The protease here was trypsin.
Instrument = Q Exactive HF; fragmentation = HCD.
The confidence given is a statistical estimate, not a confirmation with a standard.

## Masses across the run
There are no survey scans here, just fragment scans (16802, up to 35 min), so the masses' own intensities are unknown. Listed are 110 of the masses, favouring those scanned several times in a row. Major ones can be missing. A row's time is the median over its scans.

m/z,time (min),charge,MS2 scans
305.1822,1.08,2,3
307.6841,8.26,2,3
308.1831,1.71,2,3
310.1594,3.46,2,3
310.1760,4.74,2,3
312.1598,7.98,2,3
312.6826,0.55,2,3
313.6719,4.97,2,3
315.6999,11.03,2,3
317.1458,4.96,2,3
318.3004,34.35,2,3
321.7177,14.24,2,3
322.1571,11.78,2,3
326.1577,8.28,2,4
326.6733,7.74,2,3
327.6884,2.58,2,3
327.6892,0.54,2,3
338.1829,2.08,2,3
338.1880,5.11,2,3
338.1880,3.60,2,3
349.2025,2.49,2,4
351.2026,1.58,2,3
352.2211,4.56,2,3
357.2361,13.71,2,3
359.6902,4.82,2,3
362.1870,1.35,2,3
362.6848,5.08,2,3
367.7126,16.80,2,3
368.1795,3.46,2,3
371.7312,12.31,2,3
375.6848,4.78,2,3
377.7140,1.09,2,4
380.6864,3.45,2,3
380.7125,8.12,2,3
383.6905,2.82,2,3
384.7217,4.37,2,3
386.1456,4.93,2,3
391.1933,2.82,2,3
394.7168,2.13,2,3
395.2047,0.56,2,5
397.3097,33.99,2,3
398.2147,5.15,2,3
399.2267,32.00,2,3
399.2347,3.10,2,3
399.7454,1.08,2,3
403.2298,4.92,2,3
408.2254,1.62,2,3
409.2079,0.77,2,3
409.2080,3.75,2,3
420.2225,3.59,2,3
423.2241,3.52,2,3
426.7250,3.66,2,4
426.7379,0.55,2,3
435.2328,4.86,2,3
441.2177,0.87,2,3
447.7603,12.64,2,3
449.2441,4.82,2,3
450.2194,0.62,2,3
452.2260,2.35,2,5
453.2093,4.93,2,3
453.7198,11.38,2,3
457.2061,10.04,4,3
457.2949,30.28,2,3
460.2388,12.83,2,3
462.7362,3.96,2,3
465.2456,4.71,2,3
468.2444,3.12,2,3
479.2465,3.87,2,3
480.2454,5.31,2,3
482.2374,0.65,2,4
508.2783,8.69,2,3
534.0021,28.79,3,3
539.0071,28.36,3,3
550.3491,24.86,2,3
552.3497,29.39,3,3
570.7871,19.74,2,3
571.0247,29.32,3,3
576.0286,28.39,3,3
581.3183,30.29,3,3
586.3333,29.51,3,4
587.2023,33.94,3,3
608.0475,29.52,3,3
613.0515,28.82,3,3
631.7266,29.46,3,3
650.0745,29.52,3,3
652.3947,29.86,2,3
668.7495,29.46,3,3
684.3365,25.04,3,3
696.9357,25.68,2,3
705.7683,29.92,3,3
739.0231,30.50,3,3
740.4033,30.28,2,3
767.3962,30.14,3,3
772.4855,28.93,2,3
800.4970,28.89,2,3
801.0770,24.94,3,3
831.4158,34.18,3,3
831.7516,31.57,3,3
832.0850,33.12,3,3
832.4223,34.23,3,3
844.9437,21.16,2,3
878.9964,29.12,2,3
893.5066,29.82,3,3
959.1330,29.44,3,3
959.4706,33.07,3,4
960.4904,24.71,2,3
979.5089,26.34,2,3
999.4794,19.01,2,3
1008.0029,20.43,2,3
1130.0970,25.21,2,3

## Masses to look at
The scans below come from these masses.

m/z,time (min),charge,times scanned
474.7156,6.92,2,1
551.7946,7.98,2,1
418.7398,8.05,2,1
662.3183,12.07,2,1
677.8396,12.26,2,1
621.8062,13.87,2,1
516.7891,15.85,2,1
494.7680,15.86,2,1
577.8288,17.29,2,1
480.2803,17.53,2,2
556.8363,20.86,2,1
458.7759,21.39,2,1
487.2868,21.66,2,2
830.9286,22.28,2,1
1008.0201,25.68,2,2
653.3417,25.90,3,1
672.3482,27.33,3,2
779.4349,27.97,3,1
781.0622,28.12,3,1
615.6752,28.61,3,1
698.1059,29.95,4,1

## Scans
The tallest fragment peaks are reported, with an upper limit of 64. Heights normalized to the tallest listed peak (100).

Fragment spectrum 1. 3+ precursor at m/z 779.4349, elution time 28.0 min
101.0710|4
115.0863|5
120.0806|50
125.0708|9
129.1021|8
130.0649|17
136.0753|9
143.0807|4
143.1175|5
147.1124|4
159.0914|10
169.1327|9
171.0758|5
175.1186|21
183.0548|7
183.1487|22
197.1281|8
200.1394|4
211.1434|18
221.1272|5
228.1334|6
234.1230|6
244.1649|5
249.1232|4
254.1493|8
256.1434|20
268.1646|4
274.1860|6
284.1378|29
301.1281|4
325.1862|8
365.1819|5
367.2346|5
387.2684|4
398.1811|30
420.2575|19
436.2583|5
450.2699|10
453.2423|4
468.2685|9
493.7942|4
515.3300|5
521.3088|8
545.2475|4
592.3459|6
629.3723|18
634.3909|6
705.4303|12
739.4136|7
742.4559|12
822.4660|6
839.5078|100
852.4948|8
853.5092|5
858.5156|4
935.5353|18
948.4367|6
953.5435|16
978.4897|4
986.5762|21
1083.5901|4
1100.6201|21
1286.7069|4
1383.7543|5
Peptide: LPVGPVAAFTPWNFPINQIVR, probability 99%
Peak annotations: 175.1186 -> y1; 274.1860 -> y2; 387.2684 -> y3; 515.3300 -> y4; 629.3723 -> y5; 742.4559 -> y6; 839.5078 -> y7; 420.2575 -> y7++; 986.5762 -> y8; 493.7942 -> y8++; 1100.6201 -> y9; 1286.7069 -> y10; 1383.7543 -> y11; 211.1434 -> b2; 367.2346 -> b4; 634.3909 -> b7; 705.4303 -> b8; 852.4948 -> b9; 953.5435 -> b10; 1083.5901 -> y9-NH3; 935.5353 -> b10-H2O; 183.1487 -> a2; 115.0863 -> AA-CO internal; 143.0807 -> AA internal; 169.1327 -> PV-CO internal; 197.1281 -> PV internal; 200.1394 -> IN-CO internal; 221.1272 -> FT-CO internal; 228.1334 -> IN internal; 249.1232 -> FT internal; 254.1493 -> PVG internal; 256.1434 -> PW-CO internal; 268.1646 -> PVA internal; 284.1378 -> PW internal; 301.1281 -> WN internal; 325.1862 -> PIN internal; 398.1811 -> PWN internal; 450.2699 -> PVGPV internal; 453.2423 -> PINQ internal; 521.3088 -> PVGPVA internal; 545.2475 -> PWNF internal; 101.0710 -> immonium Q; 120.0806 -> immonium F; 159.0914 -> immonium W

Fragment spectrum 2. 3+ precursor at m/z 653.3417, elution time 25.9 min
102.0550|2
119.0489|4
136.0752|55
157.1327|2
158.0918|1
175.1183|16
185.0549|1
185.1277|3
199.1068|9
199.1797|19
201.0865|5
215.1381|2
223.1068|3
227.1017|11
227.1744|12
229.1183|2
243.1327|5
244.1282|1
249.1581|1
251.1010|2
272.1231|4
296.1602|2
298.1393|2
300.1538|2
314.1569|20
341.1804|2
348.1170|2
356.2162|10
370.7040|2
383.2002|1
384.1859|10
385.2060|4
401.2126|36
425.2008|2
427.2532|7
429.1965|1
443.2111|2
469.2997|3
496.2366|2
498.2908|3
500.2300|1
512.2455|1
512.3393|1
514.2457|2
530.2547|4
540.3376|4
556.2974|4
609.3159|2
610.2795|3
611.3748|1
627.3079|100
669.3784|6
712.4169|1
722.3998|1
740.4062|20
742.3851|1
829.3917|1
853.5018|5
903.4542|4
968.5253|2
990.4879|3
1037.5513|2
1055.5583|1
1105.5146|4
Peptide: IIELAEALDSYIPEPER, probability 99%
Peak annotations: 175.1183 -> y1; 401.2126 -> y3; 530.2547 -> y4; 627.3079 -> y5; 314.1569 -> y5++; 903.4542 -> y7; 990.4879 -> y8; 1105.5146 -> y9; 227.1744 -> b2; 356.2162 -> b3; 469.2997 -> b4; 540.3376 -> b5; 669.3784 -> b6; 853.5018 -> b8; 968.5253 -> b9; 1055.5583 -> b10; 158.0918 -> y1-NH3; 383.2002 -> y3-H2O; 384.1859 -> y3-NH3; 512.2455 -> y4-H2O; 610.2795 -> y5-NH3; 722.3998 -> b7-H2O; 1037.5513 -> b10-H2O; 199.1797 -> a2; 512.3393 -> a5; 157.1327 -> LA-CO internal; 185.1277 -> LA internal; 199.1068 -> PE-CO internal; 201.0865 -> AE internal; 215.1381 -> IE-CO internal; 223.1068 -> SY-CO internal; 227.1017 -> PE internal; 229.1183 -> LD internal; 243.1327 -> IE internal; 251.1010 -> SY internal; 272.1231 -> AEA internal; 300.1538 -> ALD internal; 385.2060 -> LAEA internal; 427.2532 -> IELA internal; 429.1965 -> EALD internal; 443.2111 -> ELAE internal; 102.0550 -> immonium E; 136.0752 -> immonium Y

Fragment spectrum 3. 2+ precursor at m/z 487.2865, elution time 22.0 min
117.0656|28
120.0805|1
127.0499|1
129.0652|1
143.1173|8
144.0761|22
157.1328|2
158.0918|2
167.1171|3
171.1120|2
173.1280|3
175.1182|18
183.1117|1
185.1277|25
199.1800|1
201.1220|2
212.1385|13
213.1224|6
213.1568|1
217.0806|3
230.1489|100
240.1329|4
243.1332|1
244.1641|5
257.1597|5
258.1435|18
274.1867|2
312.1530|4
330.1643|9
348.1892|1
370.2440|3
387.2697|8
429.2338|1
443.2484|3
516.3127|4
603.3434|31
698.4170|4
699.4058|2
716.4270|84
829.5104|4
Peptide: [Carbamidomethyl]-SILSELVR, probability 80%
Peak annotations: 175.1182 -> y1; 274.1867 -> y2; 387.2697 -> y3; 516.3127 -> y4; 603.3434 -> y5; 716.4270 -> y6; 829.5104 -> y7; 258.1435 -> b2; 158.0918 -> y1-NH3; 257.1597 -> y2-NH3; 370.2440 -> y3-NH3; 698.4170 -> y6-H2O; 699.4058 -> y6-NH3; 240.1329 -> b2-H2O; 117.0656 -> a1; 230.1489 -> a2; 173.1280 -> LS-CO internal; 183.1117 -> LS-H2O internal; 201.1220 -> LS internal; 213.1568 -> LV internal; 217.0806 -> SE internal; 243.1332 -> EL internal; 312.1530 -> LSE-H2O internal; 330.1643 -> LSE internal; 429.2338 -> SELV internal; 443.2484 -> ILSE internal

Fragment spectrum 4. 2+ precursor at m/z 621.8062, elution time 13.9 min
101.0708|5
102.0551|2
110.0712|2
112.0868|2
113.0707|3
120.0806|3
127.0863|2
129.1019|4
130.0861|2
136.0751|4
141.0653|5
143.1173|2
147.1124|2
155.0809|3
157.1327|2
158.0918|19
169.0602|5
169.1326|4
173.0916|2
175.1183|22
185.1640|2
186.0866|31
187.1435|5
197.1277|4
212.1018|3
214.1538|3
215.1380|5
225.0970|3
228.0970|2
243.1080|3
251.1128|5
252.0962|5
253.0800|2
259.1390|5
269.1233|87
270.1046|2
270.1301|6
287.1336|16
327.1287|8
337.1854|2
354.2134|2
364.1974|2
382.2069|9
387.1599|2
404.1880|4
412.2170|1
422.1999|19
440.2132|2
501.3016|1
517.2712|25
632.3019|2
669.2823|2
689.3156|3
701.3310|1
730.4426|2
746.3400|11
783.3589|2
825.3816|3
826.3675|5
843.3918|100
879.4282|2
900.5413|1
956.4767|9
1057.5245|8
Peptide: NATLPGGDIGGDR, probability 99%
Peak annotations: 175.1183 -> y1; 404.1880 -> y4; 517.2712 -> y5; 632.3019 -> y6; 689.3156 -> y7; 746.3400 -> y8; 843.3918 -> y9; 422.1999 -> y9++; 956.4767 -> y10; 1057.5245 -> y11; 186.0866 -> b2; 287.1336 -> b3; 387.1599 -> y4-NH3; 825.3816 -> y9-H2O; 826.3675 -> y9-NH3; 169.0602 -> b2-NH3; 269.1233 -> b3-H2O; 270.1046 -> b3-NH3; 382.2069 -> b4-H2O; 158.0918 -> a2; 259.1390 -> a3; 127.0863 -> PG-CO internal; 155.0809 -> PG internal; 173.0916 -> AT internal; 187.1435 -> TL-CO internal; 197.1277 -> TL-H2O internal; 212.1018 -> PGG internal; 215.1380 -> TL internal; 327.1287 -> PGGD internal; 440.2132 -> PGGDI internal; 112.0868 -> immonium R-NH3

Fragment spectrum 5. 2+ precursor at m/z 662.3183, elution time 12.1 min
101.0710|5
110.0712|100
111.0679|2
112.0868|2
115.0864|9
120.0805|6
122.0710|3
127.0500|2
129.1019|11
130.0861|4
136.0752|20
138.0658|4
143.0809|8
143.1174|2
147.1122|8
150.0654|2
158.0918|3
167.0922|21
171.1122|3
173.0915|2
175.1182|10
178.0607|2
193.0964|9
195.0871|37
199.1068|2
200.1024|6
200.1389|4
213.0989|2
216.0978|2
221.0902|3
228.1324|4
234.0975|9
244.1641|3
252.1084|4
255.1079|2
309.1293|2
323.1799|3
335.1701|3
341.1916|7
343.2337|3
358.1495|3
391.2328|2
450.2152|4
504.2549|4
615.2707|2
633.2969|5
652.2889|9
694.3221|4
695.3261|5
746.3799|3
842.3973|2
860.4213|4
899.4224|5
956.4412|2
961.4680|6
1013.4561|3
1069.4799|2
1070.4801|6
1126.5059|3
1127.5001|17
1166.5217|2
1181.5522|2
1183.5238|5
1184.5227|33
Peptide: AAGYTNIEYH[Carbamidomethyl]K, probability 90%
Peak annotations: 147.1122 -> y1; 341.1916 -> y2; 504.2549 -> y3; 633.2969 -> y4; 746.3799 -> y5; 860.4213 -> y6; 961.4680 -> y7; 1181.5522 -> y9; 143.0809 -> b2; 200.1024 -> b3; 129.1019 -> y1-H2O; 130.0861 -> y1-NH3; 323.1799 -> y2-H2O; 115.0864 -> a2; 110.0712 -> immonium H; 136.0752 -> immonium Y

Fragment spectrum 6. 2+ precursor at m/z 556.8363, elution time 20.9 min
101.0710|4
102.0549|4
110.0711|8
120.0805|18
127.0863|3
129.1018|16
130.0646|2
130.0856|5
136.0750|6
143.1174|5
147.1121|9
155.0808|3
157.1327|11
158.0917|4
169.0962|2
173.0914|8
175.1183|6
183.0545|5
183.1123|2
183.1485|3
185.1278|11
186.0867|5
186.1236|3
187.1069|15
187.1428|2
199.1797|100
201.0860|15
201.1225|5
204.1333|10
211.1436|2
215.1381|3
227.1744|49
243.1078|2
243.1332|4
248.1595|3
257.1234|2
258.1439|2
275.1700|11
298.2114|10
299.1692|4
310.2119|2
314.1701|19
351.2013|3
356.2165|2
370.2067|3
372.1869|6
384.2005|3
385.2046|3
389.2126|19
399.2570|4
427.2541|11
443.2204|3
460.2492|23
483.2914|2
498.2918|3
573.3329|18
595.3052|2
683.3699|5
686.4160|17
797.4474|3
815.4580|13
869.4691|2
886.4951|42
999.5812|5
Peptide: LLAELLANAGK, probability 99%
Peak annotations: 147.1121 -> y1; 204.1333 -> y2; 275.1700 -> y3; 389.2126 -> y4; 460.2492 -> y5; 573.3329 -> y6; 686.4160 -> y7; 815.4580 -> y8; 886.4951 -> y9; 999.5812 -> y10; 227.1744 -> b2; 298.2114 -> b3; 427.2541 -> b4; 129.1018 -> y1-H2O; 130.0856 -> y1-NH3; 186.1236 -> y2-H2O; 187.1069 -> y2-NH3; 258.1439 -> y3-NH3; 372.1869 -> y4-NH3; 443.2204 -> y5-NH3; 797.4474 -> y8-H2O; 869.4691 -> y9-NH3; 199.1797 -> a2; 399.2570 -> a4; 157.1327 -> LA-CO internal; 158.0917 -> AN-CO internal; 173.0914 -> AE-CO internal; 185.1278 -> LA internal; 186.0867 -> AN internal; 201.0860 -> AE internal; 215.1381 -> EL-CO internal; 243.1078 -> NAG internal; 243.1332 -> EL internal; 257.1234 -> ANA internal; 299.1692 -> LAN internal; 314.1701 -> LAE internal; 356.2165 -> ELL internal; 370.2067 -> LANA internal; 102.0549 -> immonium E

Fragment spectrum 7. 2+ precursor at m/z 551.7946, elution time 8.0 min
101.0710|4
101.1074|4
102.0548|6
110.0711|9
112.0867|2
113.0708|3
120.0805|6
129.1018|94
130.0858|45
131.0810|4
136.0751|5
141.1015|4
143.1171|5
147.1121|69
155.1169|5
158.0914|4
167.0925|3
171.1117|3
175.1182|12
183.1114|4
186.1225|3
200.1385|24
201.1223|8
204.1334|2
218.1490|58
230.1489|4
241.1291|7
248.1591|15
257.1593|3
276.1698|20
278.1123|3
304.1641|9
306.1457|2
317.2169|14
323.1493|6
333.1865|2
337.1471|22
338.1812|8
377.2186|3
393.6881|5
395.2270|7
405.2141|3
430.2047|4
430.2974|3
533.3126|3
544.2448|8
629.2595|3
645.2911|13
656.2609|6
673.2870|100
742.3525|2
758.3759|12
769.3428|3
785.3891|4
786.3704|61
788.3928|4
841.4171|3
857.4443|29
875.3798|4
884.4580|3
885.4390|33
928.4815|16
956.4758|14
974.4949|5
Peptide: [Carbamidomethyl]-TRDNEIVAK, probability 60%; or TRD[Carbamidomethyl]NEIVAK, probability 10%
The peaks do not settle the modification site.
Peak annotations under the best match: 147.1121 -> y1; 218.1490 -> y2; 317.2169 -> y3; 430.2974 -> y4; 430.2047 -> b3; 544.2448 -> b4; 673.2870 -> b5; 337.1471 -> b5++; 786.3704 -> b6; 393.6881 -> b6++; 885.4390 -> b7; 956.4758 -> b8; 129.1018 -> y1-H2O; 130.0858 -> y1-NH3; 200.1385 -> y2-H2O; 201.1223 -> y2-NH3; 656.2609 -> b5-NH3; 769.3428 -> b6-NH3; 131.0810 -> a1; 645.2911 -> a5; 758.3759 -> a6; 857.4443 -> a7; 928.4815 -> a8; 143.1171 -> VA-CO internal; 171.1117 -> VA internal; 101.1074 -> immonium K; 102.0548 -> immonium E; 112.0867 -> immonium R-NH3

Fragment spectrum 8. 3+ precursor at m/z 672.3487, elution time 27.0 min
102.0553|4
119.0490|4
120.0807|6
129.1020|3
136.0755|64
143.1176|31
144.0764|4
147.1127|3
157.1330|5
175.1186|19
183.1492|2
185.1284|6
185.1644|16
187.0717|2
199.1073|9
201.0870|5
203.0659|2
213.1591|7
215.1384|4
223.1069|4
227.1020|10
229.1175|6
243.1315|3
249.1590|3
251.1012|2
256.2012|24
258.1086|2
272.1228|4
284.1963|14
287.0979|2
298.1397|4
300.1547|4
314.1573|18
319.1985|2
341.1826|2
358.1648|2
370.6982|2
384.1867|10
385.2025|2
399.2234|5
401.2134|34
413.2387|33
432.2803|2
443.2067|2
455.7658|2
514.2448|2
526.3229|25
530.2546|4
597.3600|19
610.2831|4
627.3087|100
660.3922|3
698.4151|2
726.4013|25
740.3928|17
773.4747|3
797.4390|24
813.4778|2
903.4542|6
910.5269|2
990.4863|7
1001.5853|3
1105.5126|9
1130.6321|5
Against scan 2, this peptide measures about 57.02 Da heavier. Recurring here: scan 2's y1, y3, y4, y5, y5++, y7, y8 and y9. Moved by the same mass: scan 2's b2 to 284.1963, b3 to 413.2387, b4 to 526.3229, b5 to 597.3600, b6 to 726.4013.
Peptide: [Carbamidomethyl]-IIELAEALDSYIPEPER, probability 75%
Peak annotations: 175.1186 -> y1; 401.2134 -> y3; 530.2546 -> y4; 627.3087 -> y5; 314.1573 -> y5++; 740.3928 -> y6; 370.6982 -> y6++; 903.4542 -> y7; 990.4863 -> y8; 1105.5126 -> y9; 284.1963 -> b2; 413.2387 -> b3; 526.3229 -> b4; 597.3600 -> b5; 726.4013 -> b6; 797.4390 -> b7; 910.5269 -> b8; 384.1867 -> y3-NH3; 610.2831 -> y5-NH3; 143.1176 -> a1; 256.2012 -> a2; 157.1330 -> LA-CO internal; 185.1284 -> LA internal; 199.1073 -> PE-CO internal; 201.0870 -> AE internal; 203.0659 -> DS internal; 215.1384 -> IE-CO internal; 223.1069 -> SY-CO internal; 227.1020 -> PE internal; 229.1175 -> LD internal; 243.1315 -> IE internal; 251.1012 -> SY internal; 272.1228 -> AEA internal; 300.1547 -> ALD internal; 102.0553 -> immonium E; 136.0755 -> immonium Y

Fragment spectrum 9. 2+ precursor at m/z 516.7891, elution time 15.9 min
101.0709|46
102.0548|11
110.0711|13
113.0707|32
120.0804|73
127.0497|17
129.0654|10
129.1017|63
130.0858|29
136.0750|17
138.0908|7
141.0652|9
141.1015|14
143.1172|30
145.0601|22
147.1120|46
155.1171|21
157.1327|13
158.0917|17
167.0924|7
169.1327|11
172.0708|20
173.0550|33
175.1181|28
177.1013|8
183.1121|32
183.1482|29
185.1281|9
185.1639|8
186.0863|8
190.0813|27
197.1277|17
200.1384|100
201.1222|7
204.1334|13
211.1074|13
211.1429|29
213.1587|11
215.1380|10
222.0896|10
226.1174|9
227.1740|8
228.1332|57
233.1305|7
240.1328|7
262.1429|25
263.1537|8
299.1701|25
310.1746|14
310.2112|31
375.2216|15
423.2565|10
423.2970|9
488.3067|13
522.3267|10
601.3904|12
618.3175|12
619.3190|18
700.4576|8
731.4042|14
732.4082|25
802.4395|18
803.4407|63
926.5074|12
Peptide: [Carbamidomethyl]-M[Oxidation]QVILLDK, probability 40%
Peak annotations: 147.1120 -> y1; 375.2216 -> y3; 488.3067 -> y4; 601.3904 -> y5; 700.4576 -> y6; 129.1017 -> y1-H2O; 130.0858 -> y1-NH3; 101.0709 -> immonium Q

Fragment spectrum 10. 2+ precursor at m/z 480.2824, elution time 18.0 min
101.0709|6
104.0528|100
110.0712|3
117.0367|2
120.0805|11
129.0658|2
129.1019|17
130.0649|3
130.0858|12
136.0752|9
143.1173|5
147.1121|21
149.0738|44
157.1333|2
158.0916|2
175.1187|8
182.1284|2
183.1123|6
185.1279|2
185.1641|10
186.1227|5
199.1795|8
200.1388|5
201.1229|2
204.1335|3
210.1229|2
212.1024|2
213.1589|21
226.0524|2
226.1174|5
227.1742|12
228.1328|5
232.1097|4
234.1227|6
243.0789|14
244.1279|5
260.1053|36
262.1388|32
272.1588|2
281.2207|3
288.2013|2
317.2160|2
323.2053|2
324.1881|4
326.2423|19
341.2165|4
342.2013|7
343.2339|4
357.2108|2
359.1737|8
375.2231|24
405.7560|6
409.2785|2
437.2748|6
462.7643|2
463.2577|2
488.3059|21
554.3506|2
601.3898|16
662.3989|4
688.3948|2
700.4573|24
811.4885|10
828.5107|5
Peptide: MQVILLDK, probability 99%
Peak annotations: 147.1121 -> y1; 262.1388 -> y2; 375.2231 -> y3; 488.3059 -> y4; 601.3898 -> y5; 700.4573 -> y6; 828.5107 -> y7; 260.1053 -> b2; 359.1737 -> b3; 129.1019 -> y1-H2O; 130.0858 -> y1-NH3; 244.1279 -> y2-H2O; 357.2108 -> y3-H2O; 811.4885 -> y7-NH3; 405.7560 -> y7-H2O++; 243.0789 -> b2-NH3; 232.1097 -> a2; 185.1641 -> VI-CO internal; 199.1795 -> IL-CO internal; 200.1388 -> QV-CO internal; 213.1589 -> VI internal; 227.1742 -> IL internal; 228.1328 -> QV internal; 326.2423 -> VIL internal; 341.2165 -> QVI internal; 342.2013 -> LLD internal; 101.0709 -> immonium Q; 104.0528 -> immonium M

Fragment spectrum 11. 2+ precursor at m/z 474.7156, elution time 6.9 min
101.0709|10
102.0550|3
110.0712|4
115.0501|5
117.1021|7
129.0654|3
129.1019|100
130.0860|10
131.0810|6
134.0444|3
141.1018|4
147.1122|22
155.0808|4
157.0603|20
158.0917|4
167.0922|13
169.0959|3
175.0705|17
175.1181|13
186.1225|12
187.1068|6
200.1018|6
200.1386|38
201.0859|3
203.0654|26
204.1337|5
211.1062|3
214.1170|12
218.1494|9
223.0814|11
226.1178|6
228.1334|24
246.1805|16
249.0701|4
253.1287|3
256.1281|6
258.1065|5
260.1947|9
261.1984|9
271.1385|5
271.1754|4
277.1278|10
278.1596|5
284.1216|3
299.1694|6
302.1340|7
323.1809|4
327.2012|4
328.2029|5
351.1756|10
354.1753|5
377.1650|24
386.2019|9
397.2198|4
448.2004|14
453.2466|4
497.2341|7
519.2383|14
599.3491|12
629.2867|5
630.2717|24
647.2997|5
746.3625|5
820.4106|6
Peptide: SDVQAAKDD, probability 99%
Peak annotations: 134.0444 -> y1; 249.0701 -> y2; 377.1650 -> y3; 448.2004 -> y4; 519.2383 -> y5; 647.2997 -> y6; 746.3625 -> y7; 203.0654 -> b2; 302.1340 -> b3; 629.2867 -> y6-H2O; 630.2717 -> y6-NH3; 284.1216 -> b3-H2O; 175.0705 -> a2; 271.1385 -> QAA internal; 271.1754 -> AAK internal; 299.1694 -> VQA internal; 386.2019 -> AAKD internal; 101.0709 -> immonium Q

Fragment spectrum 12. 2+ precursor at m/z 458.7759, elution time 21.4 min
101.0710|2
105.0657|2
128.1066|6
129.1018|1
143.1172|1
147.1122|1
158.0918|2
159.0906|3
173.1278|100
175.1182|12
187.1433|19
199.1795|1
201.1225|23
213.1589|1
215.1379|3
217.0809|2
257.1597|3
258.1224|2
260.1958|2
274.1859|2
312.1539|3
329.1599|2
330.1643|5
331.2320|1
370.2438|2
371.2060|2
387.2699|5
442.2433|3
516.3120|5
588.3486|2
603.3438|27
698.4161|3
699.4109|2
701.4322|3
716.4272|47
Peptide: SILSELVR, probability 99%
Peak annotations: 175.1182 -> y1; 274.1859 -> y2; 387.2699 -> y3; 516.3120 -> y4; 603.3438 -> y5; 716.4272 -> y6; 201.1225 -> b2; 158.0918 -> y1-NH3; 257.1597 -> y2-NH3; 370.2438 -> y3-NH3; 698.4161 -> y6-H2O; 173.1278 -> a2; 213.1589 -> LV internal; 217.0809 -> SE internal; 312.1539 -> LSE-H2O internal; 330.1643 -> LSE internal

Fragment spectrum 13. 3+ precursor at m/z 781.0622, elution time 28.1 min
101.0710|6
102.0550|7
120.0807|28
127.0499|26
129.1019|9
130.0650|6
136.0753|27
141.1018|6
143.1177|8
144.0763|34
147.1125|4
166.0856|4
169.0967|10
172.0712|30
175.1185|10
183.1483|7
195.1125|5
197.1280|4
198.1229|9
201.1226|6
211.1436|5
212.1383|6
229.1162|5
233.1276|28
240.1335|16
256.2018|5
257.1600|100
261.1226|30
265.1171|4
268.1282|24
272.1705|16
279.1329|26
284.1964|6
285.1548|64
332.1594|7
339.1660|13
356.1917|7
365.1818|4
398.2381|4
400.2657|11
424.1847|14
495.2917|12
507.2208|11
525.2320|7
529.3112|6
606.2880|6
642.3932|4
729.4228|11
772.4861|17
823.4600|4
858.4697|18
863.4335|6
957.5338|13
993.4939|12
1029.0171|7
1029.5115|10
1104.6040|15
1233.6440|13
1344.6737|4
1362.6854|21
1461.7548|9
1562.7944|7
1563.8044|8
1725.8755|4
Peptide: [Carbamidomethyl]-NLAPYYTVEEFVESLEKPR, probability 85%
Peak annotations: 175.1185 -> y1; 272.1705 -> y2; 400.2657 -> y3; 529.3112 -> y4; 642.3932 -> y5; 729.4228 -> y6; 858.4697 -> y7; 957.5338 -> y8; 1104.6040 -> y9; 1233.6440 -> y10; 1362.6854 -> y11; 1461.7548 -> y12; 1562.7944 -> y13; 1725.8755 -> y14; 863.4335 -> y14++; 993.4939 -> y16++; 1029.0171 -> y17++; 172.0712 -> b1; 285.1548 -> b2; 356.1917 -> b3; 1344.6737 -> y11-H2O; 268.1282 -> b2-NH3; 339.1660 -> b3-NH3; 144.0763 -> a1; 257.1600 -> a2; 141.1018 -> AP-CO internal; 169.0967 -> AP internal; 201.1226 -> TV internal; 229.1162 -> VE internal; 233.1276 -> PY-CO internal; 261.1226 -> PY internal; 265.1171 -> YT internal; 332.1594 -> APY internal; 424.1847 -> PYY internal; 525.2320 -> PYYT internal; 102.0550 -> immonium E; 120.0807 -> immonium F; 136.0753 -> immonium Y; 1029.5115 -> y17++ isotope; 1563.8044 -> y13 isotope

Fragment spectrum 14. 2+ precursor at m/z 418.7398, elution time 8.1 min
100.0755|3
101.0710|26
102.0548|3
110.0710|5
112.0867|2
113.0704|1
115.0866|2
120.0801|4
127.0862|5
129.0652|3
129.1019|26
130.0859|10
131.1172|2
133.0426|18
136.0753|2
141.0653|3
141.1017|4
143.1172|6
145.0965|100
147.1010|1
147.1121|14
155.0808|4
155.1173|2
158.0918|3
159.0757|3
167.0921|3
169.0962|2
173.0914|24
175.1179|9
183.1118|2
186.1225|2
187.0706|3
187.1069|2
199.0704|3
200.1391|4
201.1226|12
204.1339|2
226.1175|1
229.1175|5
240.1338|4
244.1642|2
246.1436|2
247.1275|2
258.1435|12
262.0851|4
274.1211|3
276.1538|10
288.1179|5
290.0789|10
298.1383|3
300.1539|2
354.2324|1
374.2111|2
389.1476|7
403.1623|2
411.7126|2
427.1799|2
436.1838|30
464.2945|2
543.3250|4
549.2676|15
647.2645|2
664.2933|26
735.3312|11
Peptide: none found
Some peaks fit a peptide that may have been co-isolated: TADIC[Carbamidomethyl]EK, charge 2, m/z 418.69; its peaks: 147.1121 -> y1; 173.0914 -> b2; 276.1538 -> y2; 288.1179 -> b3; 436.1838 -> y3; 549.2676 -> y4; 664.2933 -> y5; 735.3312 -> y6

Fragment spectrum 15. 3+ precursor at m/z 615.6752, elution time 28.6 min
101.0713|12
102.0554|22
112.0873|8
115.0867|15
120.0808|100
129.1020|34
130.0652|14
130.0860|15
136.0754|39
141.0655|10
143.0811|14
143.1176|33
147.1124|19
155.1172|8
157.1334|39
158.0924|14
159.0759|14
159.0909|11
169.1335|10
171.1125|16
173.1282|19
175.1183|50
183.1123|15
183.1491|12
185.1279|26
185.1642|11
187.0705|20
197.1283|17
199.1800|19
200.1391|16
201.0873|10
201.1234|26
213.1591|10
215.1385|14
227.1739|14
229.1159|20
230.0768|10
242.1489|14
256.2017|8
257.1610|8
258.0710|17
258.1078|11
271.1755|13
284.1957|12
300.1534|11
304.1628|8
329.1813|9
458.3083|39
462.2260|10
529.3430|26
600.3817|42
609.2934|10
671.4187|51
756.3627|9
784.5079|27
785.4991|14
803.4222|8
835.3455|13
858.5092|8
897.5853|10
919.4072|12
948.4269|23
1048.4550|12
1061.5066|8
Peptide: LDAGEYDAIILAAAGLIR, probability 99%
Peak annotations: 175.1183 -> y1; 458.3083 -> y4; 529.3430 -> y5; 600.3817 -> y6; 671.4187 -> y7; 784.5079 -> y8; 897.5853 -> y9; 229.1159 -> b2; 300.1534 -> b3; 835.3455 -> b8; 948.4269 -> b9; 1061.5066 -> b10; 158.0924 -> y1-NH3; 271.1755 -> y2-NH3; 201.1234 -> a2; 242.1489 -> AGL internal; 284.1957 -> GLI internal; 102.0554 -> immonium E; 112.0873 -> immonium R-NH3; 136.0754 -> immonium Y
Probable co-eluting peptide: DAAETLFNNLFFSAER, charge 3, m/z 615.63; its peaks: 187.0705 -> b2; 258.1078 -> b3; 304.1628 -> y2; 462.2260 -> y4; 609.2934 -> y5; 756.3627 -> y6

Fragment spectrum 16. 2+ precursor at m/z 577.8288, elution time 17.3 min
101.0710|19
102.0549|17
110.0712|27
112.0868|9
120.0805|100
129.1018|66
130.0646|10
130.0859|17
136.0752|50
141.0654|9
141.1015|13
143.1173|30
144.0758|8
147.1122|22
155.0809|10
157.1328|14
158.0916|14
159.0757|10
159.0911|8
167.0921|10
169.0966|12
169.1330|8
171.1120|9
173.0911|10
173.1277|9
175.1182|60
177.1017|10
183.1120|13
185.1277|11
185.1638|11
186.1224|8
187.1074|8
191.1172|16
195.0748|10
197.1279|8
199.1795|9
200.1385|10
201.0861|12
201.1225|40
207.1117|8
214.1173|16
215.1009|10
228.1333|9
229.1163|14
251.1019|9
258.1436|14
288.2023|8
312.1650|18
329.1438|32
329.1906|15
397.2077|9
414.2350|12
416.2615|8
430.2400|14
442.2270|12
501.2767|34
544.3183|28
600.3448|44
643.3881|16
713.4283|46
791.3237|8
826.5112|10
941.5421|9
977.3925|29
Peptide: GGVDILVATPGR, probability 99%
Peak annotations: 175.1182 -> y1; 329.1906 -> y3; 430.2400 -> y4; 501.2767 -> y5; 600.3448 -> y6; 713.4283 -> y7; 826.5112 -> y8; 941.5421 -> y9; 214.1173 -> b3; 329.1438 -> b4; 442.2270 -> b5; 158.0916 -> y1-NH3; 312.1650 -> y3-NH3; 186.1224 -> a3; 414.2350 -> a5; 112.0868 -> immonium R-NH3

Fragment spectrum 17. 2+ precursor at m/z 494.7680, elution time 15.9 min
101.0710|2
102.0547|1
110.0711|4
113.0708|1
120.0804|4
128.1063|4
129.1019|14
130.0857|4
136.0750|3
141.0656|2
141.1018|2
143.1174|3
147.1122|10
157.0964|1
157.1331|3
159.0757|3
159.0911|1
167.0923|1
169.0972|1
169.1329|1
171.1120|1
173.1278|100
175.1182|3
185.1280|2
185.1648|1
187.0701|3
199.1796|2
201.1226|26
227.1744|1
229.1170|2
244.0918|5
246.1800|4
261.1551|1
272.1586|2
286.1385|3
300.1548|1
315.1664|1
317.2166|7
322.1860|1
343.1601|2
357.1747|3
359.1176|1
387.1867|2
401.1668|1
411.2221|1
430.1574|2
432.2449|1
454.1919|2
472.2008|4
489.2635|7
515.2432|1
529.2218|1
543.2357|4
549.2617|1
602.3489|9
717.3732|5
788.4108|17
Peptide: SLADIGDAVK, probability 99%
Peak annotations: 147.1122 -> y1; 246.1800 -> y2; 317.2166 -> y3; 432.2449 -> y4; 489.2635 -> y5; 602.3489 -> y6; 717.3732 -> y7; 788.4108 -> y8; 201.1226 -> b2; 272.1586 -> b3; 387.1867 -> b4; 129.1019 -> y1-H2O; 130.0857 -> y1-NH3; 173.1278 -> a2; 143.1174 -> IG-CO internal; 157.1331 -> LA-CO internal; 159.0757 -> AD-CO internal; 171.1120 -> IG internal; 185.1280 -> LA internal; 187.0701 -> AD internal; 229.1170 -> DI internal; 244.0918 -> GDA internal; 286.1385 -> DIG internal; 300.1548 -> LAD internal; 343.1601 -> GDAV internal; 357.1747 -> ADIG internal; 401.1668 -> DIGD internal

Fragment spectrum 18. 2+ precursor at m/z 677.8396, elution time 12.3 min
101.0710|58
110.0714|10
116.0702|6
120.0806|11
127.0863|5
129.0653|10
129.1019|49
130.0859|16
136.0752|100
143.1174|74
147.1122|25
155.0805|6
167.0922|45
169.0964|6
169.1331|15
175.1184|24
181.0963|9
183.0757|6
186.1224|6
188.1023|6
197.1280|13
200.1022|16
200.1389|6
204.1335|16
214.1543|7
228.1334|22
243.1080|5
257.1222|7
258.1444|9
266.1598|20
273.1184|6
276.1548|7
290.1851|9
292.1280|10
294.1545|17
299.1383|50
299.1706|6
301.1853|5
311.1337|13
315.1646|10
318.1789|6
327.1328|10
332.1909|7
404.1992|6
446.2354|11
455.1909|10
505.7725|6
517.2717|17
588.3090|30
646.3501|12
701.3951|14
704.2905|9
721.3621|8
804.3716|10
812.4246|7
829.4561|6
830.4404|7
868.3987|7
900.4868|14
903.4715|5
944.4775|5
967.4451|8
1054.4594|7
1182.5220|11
Peptide: YYQAQIAANQGK, probability 99%
Peak annotations: 147.1122 -> y1; 204.1335 -> y2; 332.1909 -> y3; 446.2354 -> y4; 517.2717 -> y5; 588.3090 -> y6; 701.3951 -> y7; 829.4561 -> y8; 900.4868 -> y9; 327.1328 -> b2; 455.1909 -> b3; 129.1019 -> y1-H2O; 130.0859 -> y1-NH3; 186.1224 -> y2-H2O; 315.1646 -> y3-NH3; 812.4246 -> y8-NH3; 299.1383 -> a2; 257.1222 -> AAN internal; 101.0710 -> immonium Q; 136.0752 -> immonium Y

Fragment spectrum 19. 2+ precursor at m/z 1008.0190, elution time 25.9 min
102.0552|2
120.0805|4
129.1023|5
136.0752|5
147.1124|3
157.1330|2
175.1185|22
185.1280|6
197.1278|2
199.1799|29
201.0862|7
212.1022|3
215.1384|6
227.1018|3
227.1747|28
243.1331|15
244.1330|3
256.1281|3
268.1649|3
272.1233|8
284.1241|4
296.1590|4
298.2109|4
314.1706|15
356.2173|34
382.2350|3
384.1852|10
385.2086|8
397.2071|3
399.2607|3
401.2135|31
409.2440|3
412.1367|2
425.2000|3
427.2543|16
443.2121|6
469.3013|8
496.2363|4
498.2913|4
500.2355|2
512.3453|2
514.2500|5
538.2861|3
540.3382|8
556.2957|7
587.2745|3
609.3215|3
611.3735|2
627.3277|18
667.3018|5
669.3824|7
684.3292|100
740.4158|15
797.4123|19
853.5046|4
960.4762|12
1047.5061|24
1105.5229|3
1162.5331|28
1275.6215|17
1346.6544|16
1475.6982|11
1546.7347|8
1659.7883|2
Relative to scan 2, this peptide measures about 57.02 Da heavier. Recurring here: that scan's b2, b3, b4, b5, b6, b8, y1 and y3. Shifted by that mass: scan 2's y4 to 587.2745, y5 to 684.3292, y7 to 960.4762, y8 to 1047.5061, y9 to 1162.5331.
Peptide: IIELAEALDSYIPE[Carbamidomethyl]PER, probability 90%
Peak annotations: 175.1185 -> y1; 401.2135 -> y3; 587.2745 -> y4; 684.3292 -> y5; 797.4123 -> y6; 960.4762 -> y7; 1047.5061 -> y8; 1162.5331 -> y9; 1275.6215 -> y10; 1346.6544 -> y11; 1475.6982 -> y12; 1546.7347 -> y13; 227.1747 -> b2; 356.2173 -> b3; 469.3013 -> b4; 540.3382 -> b5; 669.3824 -> b6; 740.4158 -> b7; 853.5046 -> b8; 384.1852 -> y3-NH3; 667.3018 -> y5-NH3; 199.1799 -> a2; 512.3453 -> a5; 157.1330 -> LA-CO internal; 185.1280 -> LA internal; 201.0862 -> AE internal; 215.1384 -> IE-CO internal; 227.1018 -> PE internal; 243.1331 -> IE internal; 256.1281 -> PE[Carbamidomethyl]-CO internal; 272.1233 -> AEA internal; 284.1241 -> PE[Carbamidomethyl] internal; 296.1590 -> ELA-H2O internal; 314.1706 -> ELA internal; 385.2086 -> LAEA internal; 397.2071 -> IPE[Carbamidomethyl] internal; 427.2543 -> IELA internal; 443.2121 -> ELAE internal; 102.0552 -> immonium E; 136.0752 -> immonium Y

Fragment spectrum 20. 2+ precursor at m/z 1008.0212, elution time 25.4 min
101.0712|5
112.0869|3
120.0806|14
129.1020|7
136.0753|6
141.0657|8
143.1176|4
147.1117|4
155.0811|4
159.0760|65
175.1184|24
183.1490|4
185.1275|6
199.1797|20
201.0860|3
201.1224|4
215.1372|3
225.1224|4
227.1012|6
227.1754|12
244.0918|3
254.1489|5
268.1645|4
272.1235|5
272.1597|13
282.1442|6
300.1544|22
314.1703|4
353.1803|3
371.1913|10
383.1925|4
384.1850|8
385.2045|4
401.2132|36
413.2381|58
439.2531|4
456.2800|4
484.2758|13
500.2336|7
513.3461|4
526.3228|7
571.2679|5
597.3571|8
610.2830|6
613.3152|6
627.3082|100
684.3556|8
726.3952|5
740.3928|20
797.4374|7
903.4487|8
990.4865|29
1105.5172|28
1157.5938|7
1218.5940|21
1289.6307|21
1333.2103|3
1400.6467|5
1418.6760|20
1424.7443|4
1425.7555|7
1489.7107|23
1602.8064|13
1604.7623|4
The same precursor as scan 19. A modification may sit on another residue here, which would move the fragments between the two sites. The peaks in common include scan 19's b2, y1 and y3.
Peptide: IIE[Carbamidomethyl]LAEALDSYIPEPER, probability 55%; or [Carbamidomethyl]-IIELAEALDSYIPEPER, probability 35%
The peaks do not settle the modification site.
Peak annotations under the best match: 175.1184 -> y1; 401.2132 -> y3; 627.3082 -> y5; 740.3928 -> y6; 903.4487 -> y7; 990.4865 -> y8; 1105.5172 -> y9; 1218.5940 -> y10; 1289.6307 -> y11; 1418.6760 -> y12; 1489.7107 -> y13; 1602.8064 -> y14; 227.1754 -> b2; 413.2381 -> b3; 526.3228 -> b4; 597.3571 -> b5; 726.3952 -> b6; 797.4374 -> b7; 384.1850 -> y3-NH3; 610.2830 -> y5-NH3; 199.1797 -> a2; 185.1275 -> LA internal; 201.0860 -> AE internal; 227.1012 -> PE internal; 272.1235 -> AEA internal; 272.1597 -> IE[Carbamidomethyl]-CO internal; 282.1442 -> IE[Carbamidomethyl]-H2O internal; 300.1544 -> IE[Carbamidomethyl] internal; 314.1703 -> LAE internal; 353.1803 -> E[Carbamidomethyl]LA-H2O internal; 371.1913 -> E[Carbamidomethyl]LA internal; 385.2045 -> LAEA internal; 484.2758 -> IE[Carbamidomethyl]LA internal; 500.2336 -> E[Carbamidomethyl]LAE internal; 112.0869 -> immonium R-NH3; 136.0753 -> immonium Y

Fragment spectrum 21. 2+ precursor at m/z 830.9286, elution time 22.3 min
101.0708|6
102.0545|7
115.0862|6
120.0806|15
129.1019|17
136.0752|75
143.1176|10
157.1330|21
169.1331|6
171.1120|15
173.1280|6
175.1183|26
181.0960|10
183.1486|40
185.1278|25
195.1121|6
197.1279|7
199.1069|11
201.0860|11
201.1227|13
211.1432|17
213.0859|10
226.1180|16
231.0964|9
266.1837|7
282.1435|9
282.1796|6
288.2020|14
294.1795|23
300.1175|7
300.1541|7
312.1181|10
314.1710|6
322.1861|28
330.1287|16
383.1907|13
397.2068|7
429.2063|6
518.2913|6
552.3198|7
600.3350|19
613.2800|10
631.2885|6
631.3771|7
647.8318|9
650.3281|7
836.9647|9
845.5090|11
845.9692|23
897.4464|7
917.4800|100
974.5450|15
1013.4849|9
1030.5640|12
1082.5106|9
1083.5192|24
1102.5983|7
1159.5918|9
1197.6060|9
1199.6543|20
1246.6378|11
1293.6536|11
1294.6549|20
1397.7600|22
Peptide: ALETSEIPGIVNDFR, probability 99%
Peak annotations: 175.1183 -> y1; 322.1861 -> y2; 650.3281 -> y5; 917.4800 -> y8; 1030.5640 -> y9; 1246.6378 -> y11; 185.1278 -> b2; 314.1710 -> b3; 631.2885 -> b6; 397.2068 -> b4-H2O; 613.2800 -> b6-H2O; 157.1330 -> a2; 102.0545 -> immonium E; 120.0806 -> immonium F

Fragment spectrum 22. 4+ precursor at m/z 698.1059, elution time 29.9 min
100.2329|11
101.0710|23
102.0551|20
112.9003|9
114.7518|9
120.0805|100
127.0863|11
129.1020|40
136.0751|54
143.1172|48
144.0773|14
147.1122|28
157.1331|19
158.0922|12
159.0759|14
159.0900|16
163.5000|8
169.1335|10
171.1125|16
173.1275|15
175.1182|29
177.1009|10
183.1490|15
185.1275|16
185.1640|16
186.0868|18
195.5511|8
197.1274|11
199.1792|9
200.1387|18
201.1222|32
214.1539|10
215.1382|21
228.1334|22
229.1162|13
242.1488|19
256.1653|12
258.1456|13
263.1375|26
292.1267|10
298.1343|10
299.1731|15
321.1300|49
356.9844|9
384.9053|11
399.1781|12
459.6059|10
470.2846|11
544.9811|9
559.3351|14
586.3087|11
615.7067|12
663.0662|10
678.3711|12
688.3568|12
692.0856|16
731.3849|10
Peptide: none found

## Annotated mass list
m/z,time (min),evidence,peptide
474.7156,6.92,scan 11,SDVQAAKDD
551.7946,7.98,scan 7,[Carbamidomethyl]-TRDNEIVAK (uncertain)
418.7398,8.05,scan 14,not assigned
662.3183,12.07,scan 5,AAGYTNIEYH[Carbamidomethyl]K
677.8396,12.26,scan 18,YYQAQIAANQGK
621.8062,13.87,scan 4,NATLPGGDIGGDR
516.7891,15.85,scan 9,[Carbamidomethyl]-M[Oxidation]QVILLDK (only a guess)
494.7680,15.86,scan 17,SLADIGDAVK
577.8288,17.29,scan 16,GGVDILVATPGR
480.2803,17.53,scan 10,MQVILLDK
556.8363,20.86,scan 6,LLAELLANAGK
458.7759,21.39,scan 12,SILSELVR
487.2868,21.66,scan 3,[Carbamidomethyl]-SILSELVR (uncertain)
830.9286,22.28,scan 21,ALETSEIPGIVNDFR
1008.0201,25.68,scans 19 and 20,IIELAEALDSYIPE[Carbamidomethyl]PER
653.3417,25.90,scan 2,IIELAEALDSYIPEPER
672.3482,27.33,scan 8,[Carbamidomethyl]-IIELAEALDSYIPEPER (uncertain)
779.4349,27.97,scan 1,LPVGPVAAFTPWNFPINQIVR
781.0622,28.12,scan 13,[Carbamidomethyl]-NLAPYYTVEEFVESLEKPR
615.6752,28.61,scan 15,LDAGEYDAIILAAAGLIR
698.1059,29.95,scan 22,not assigned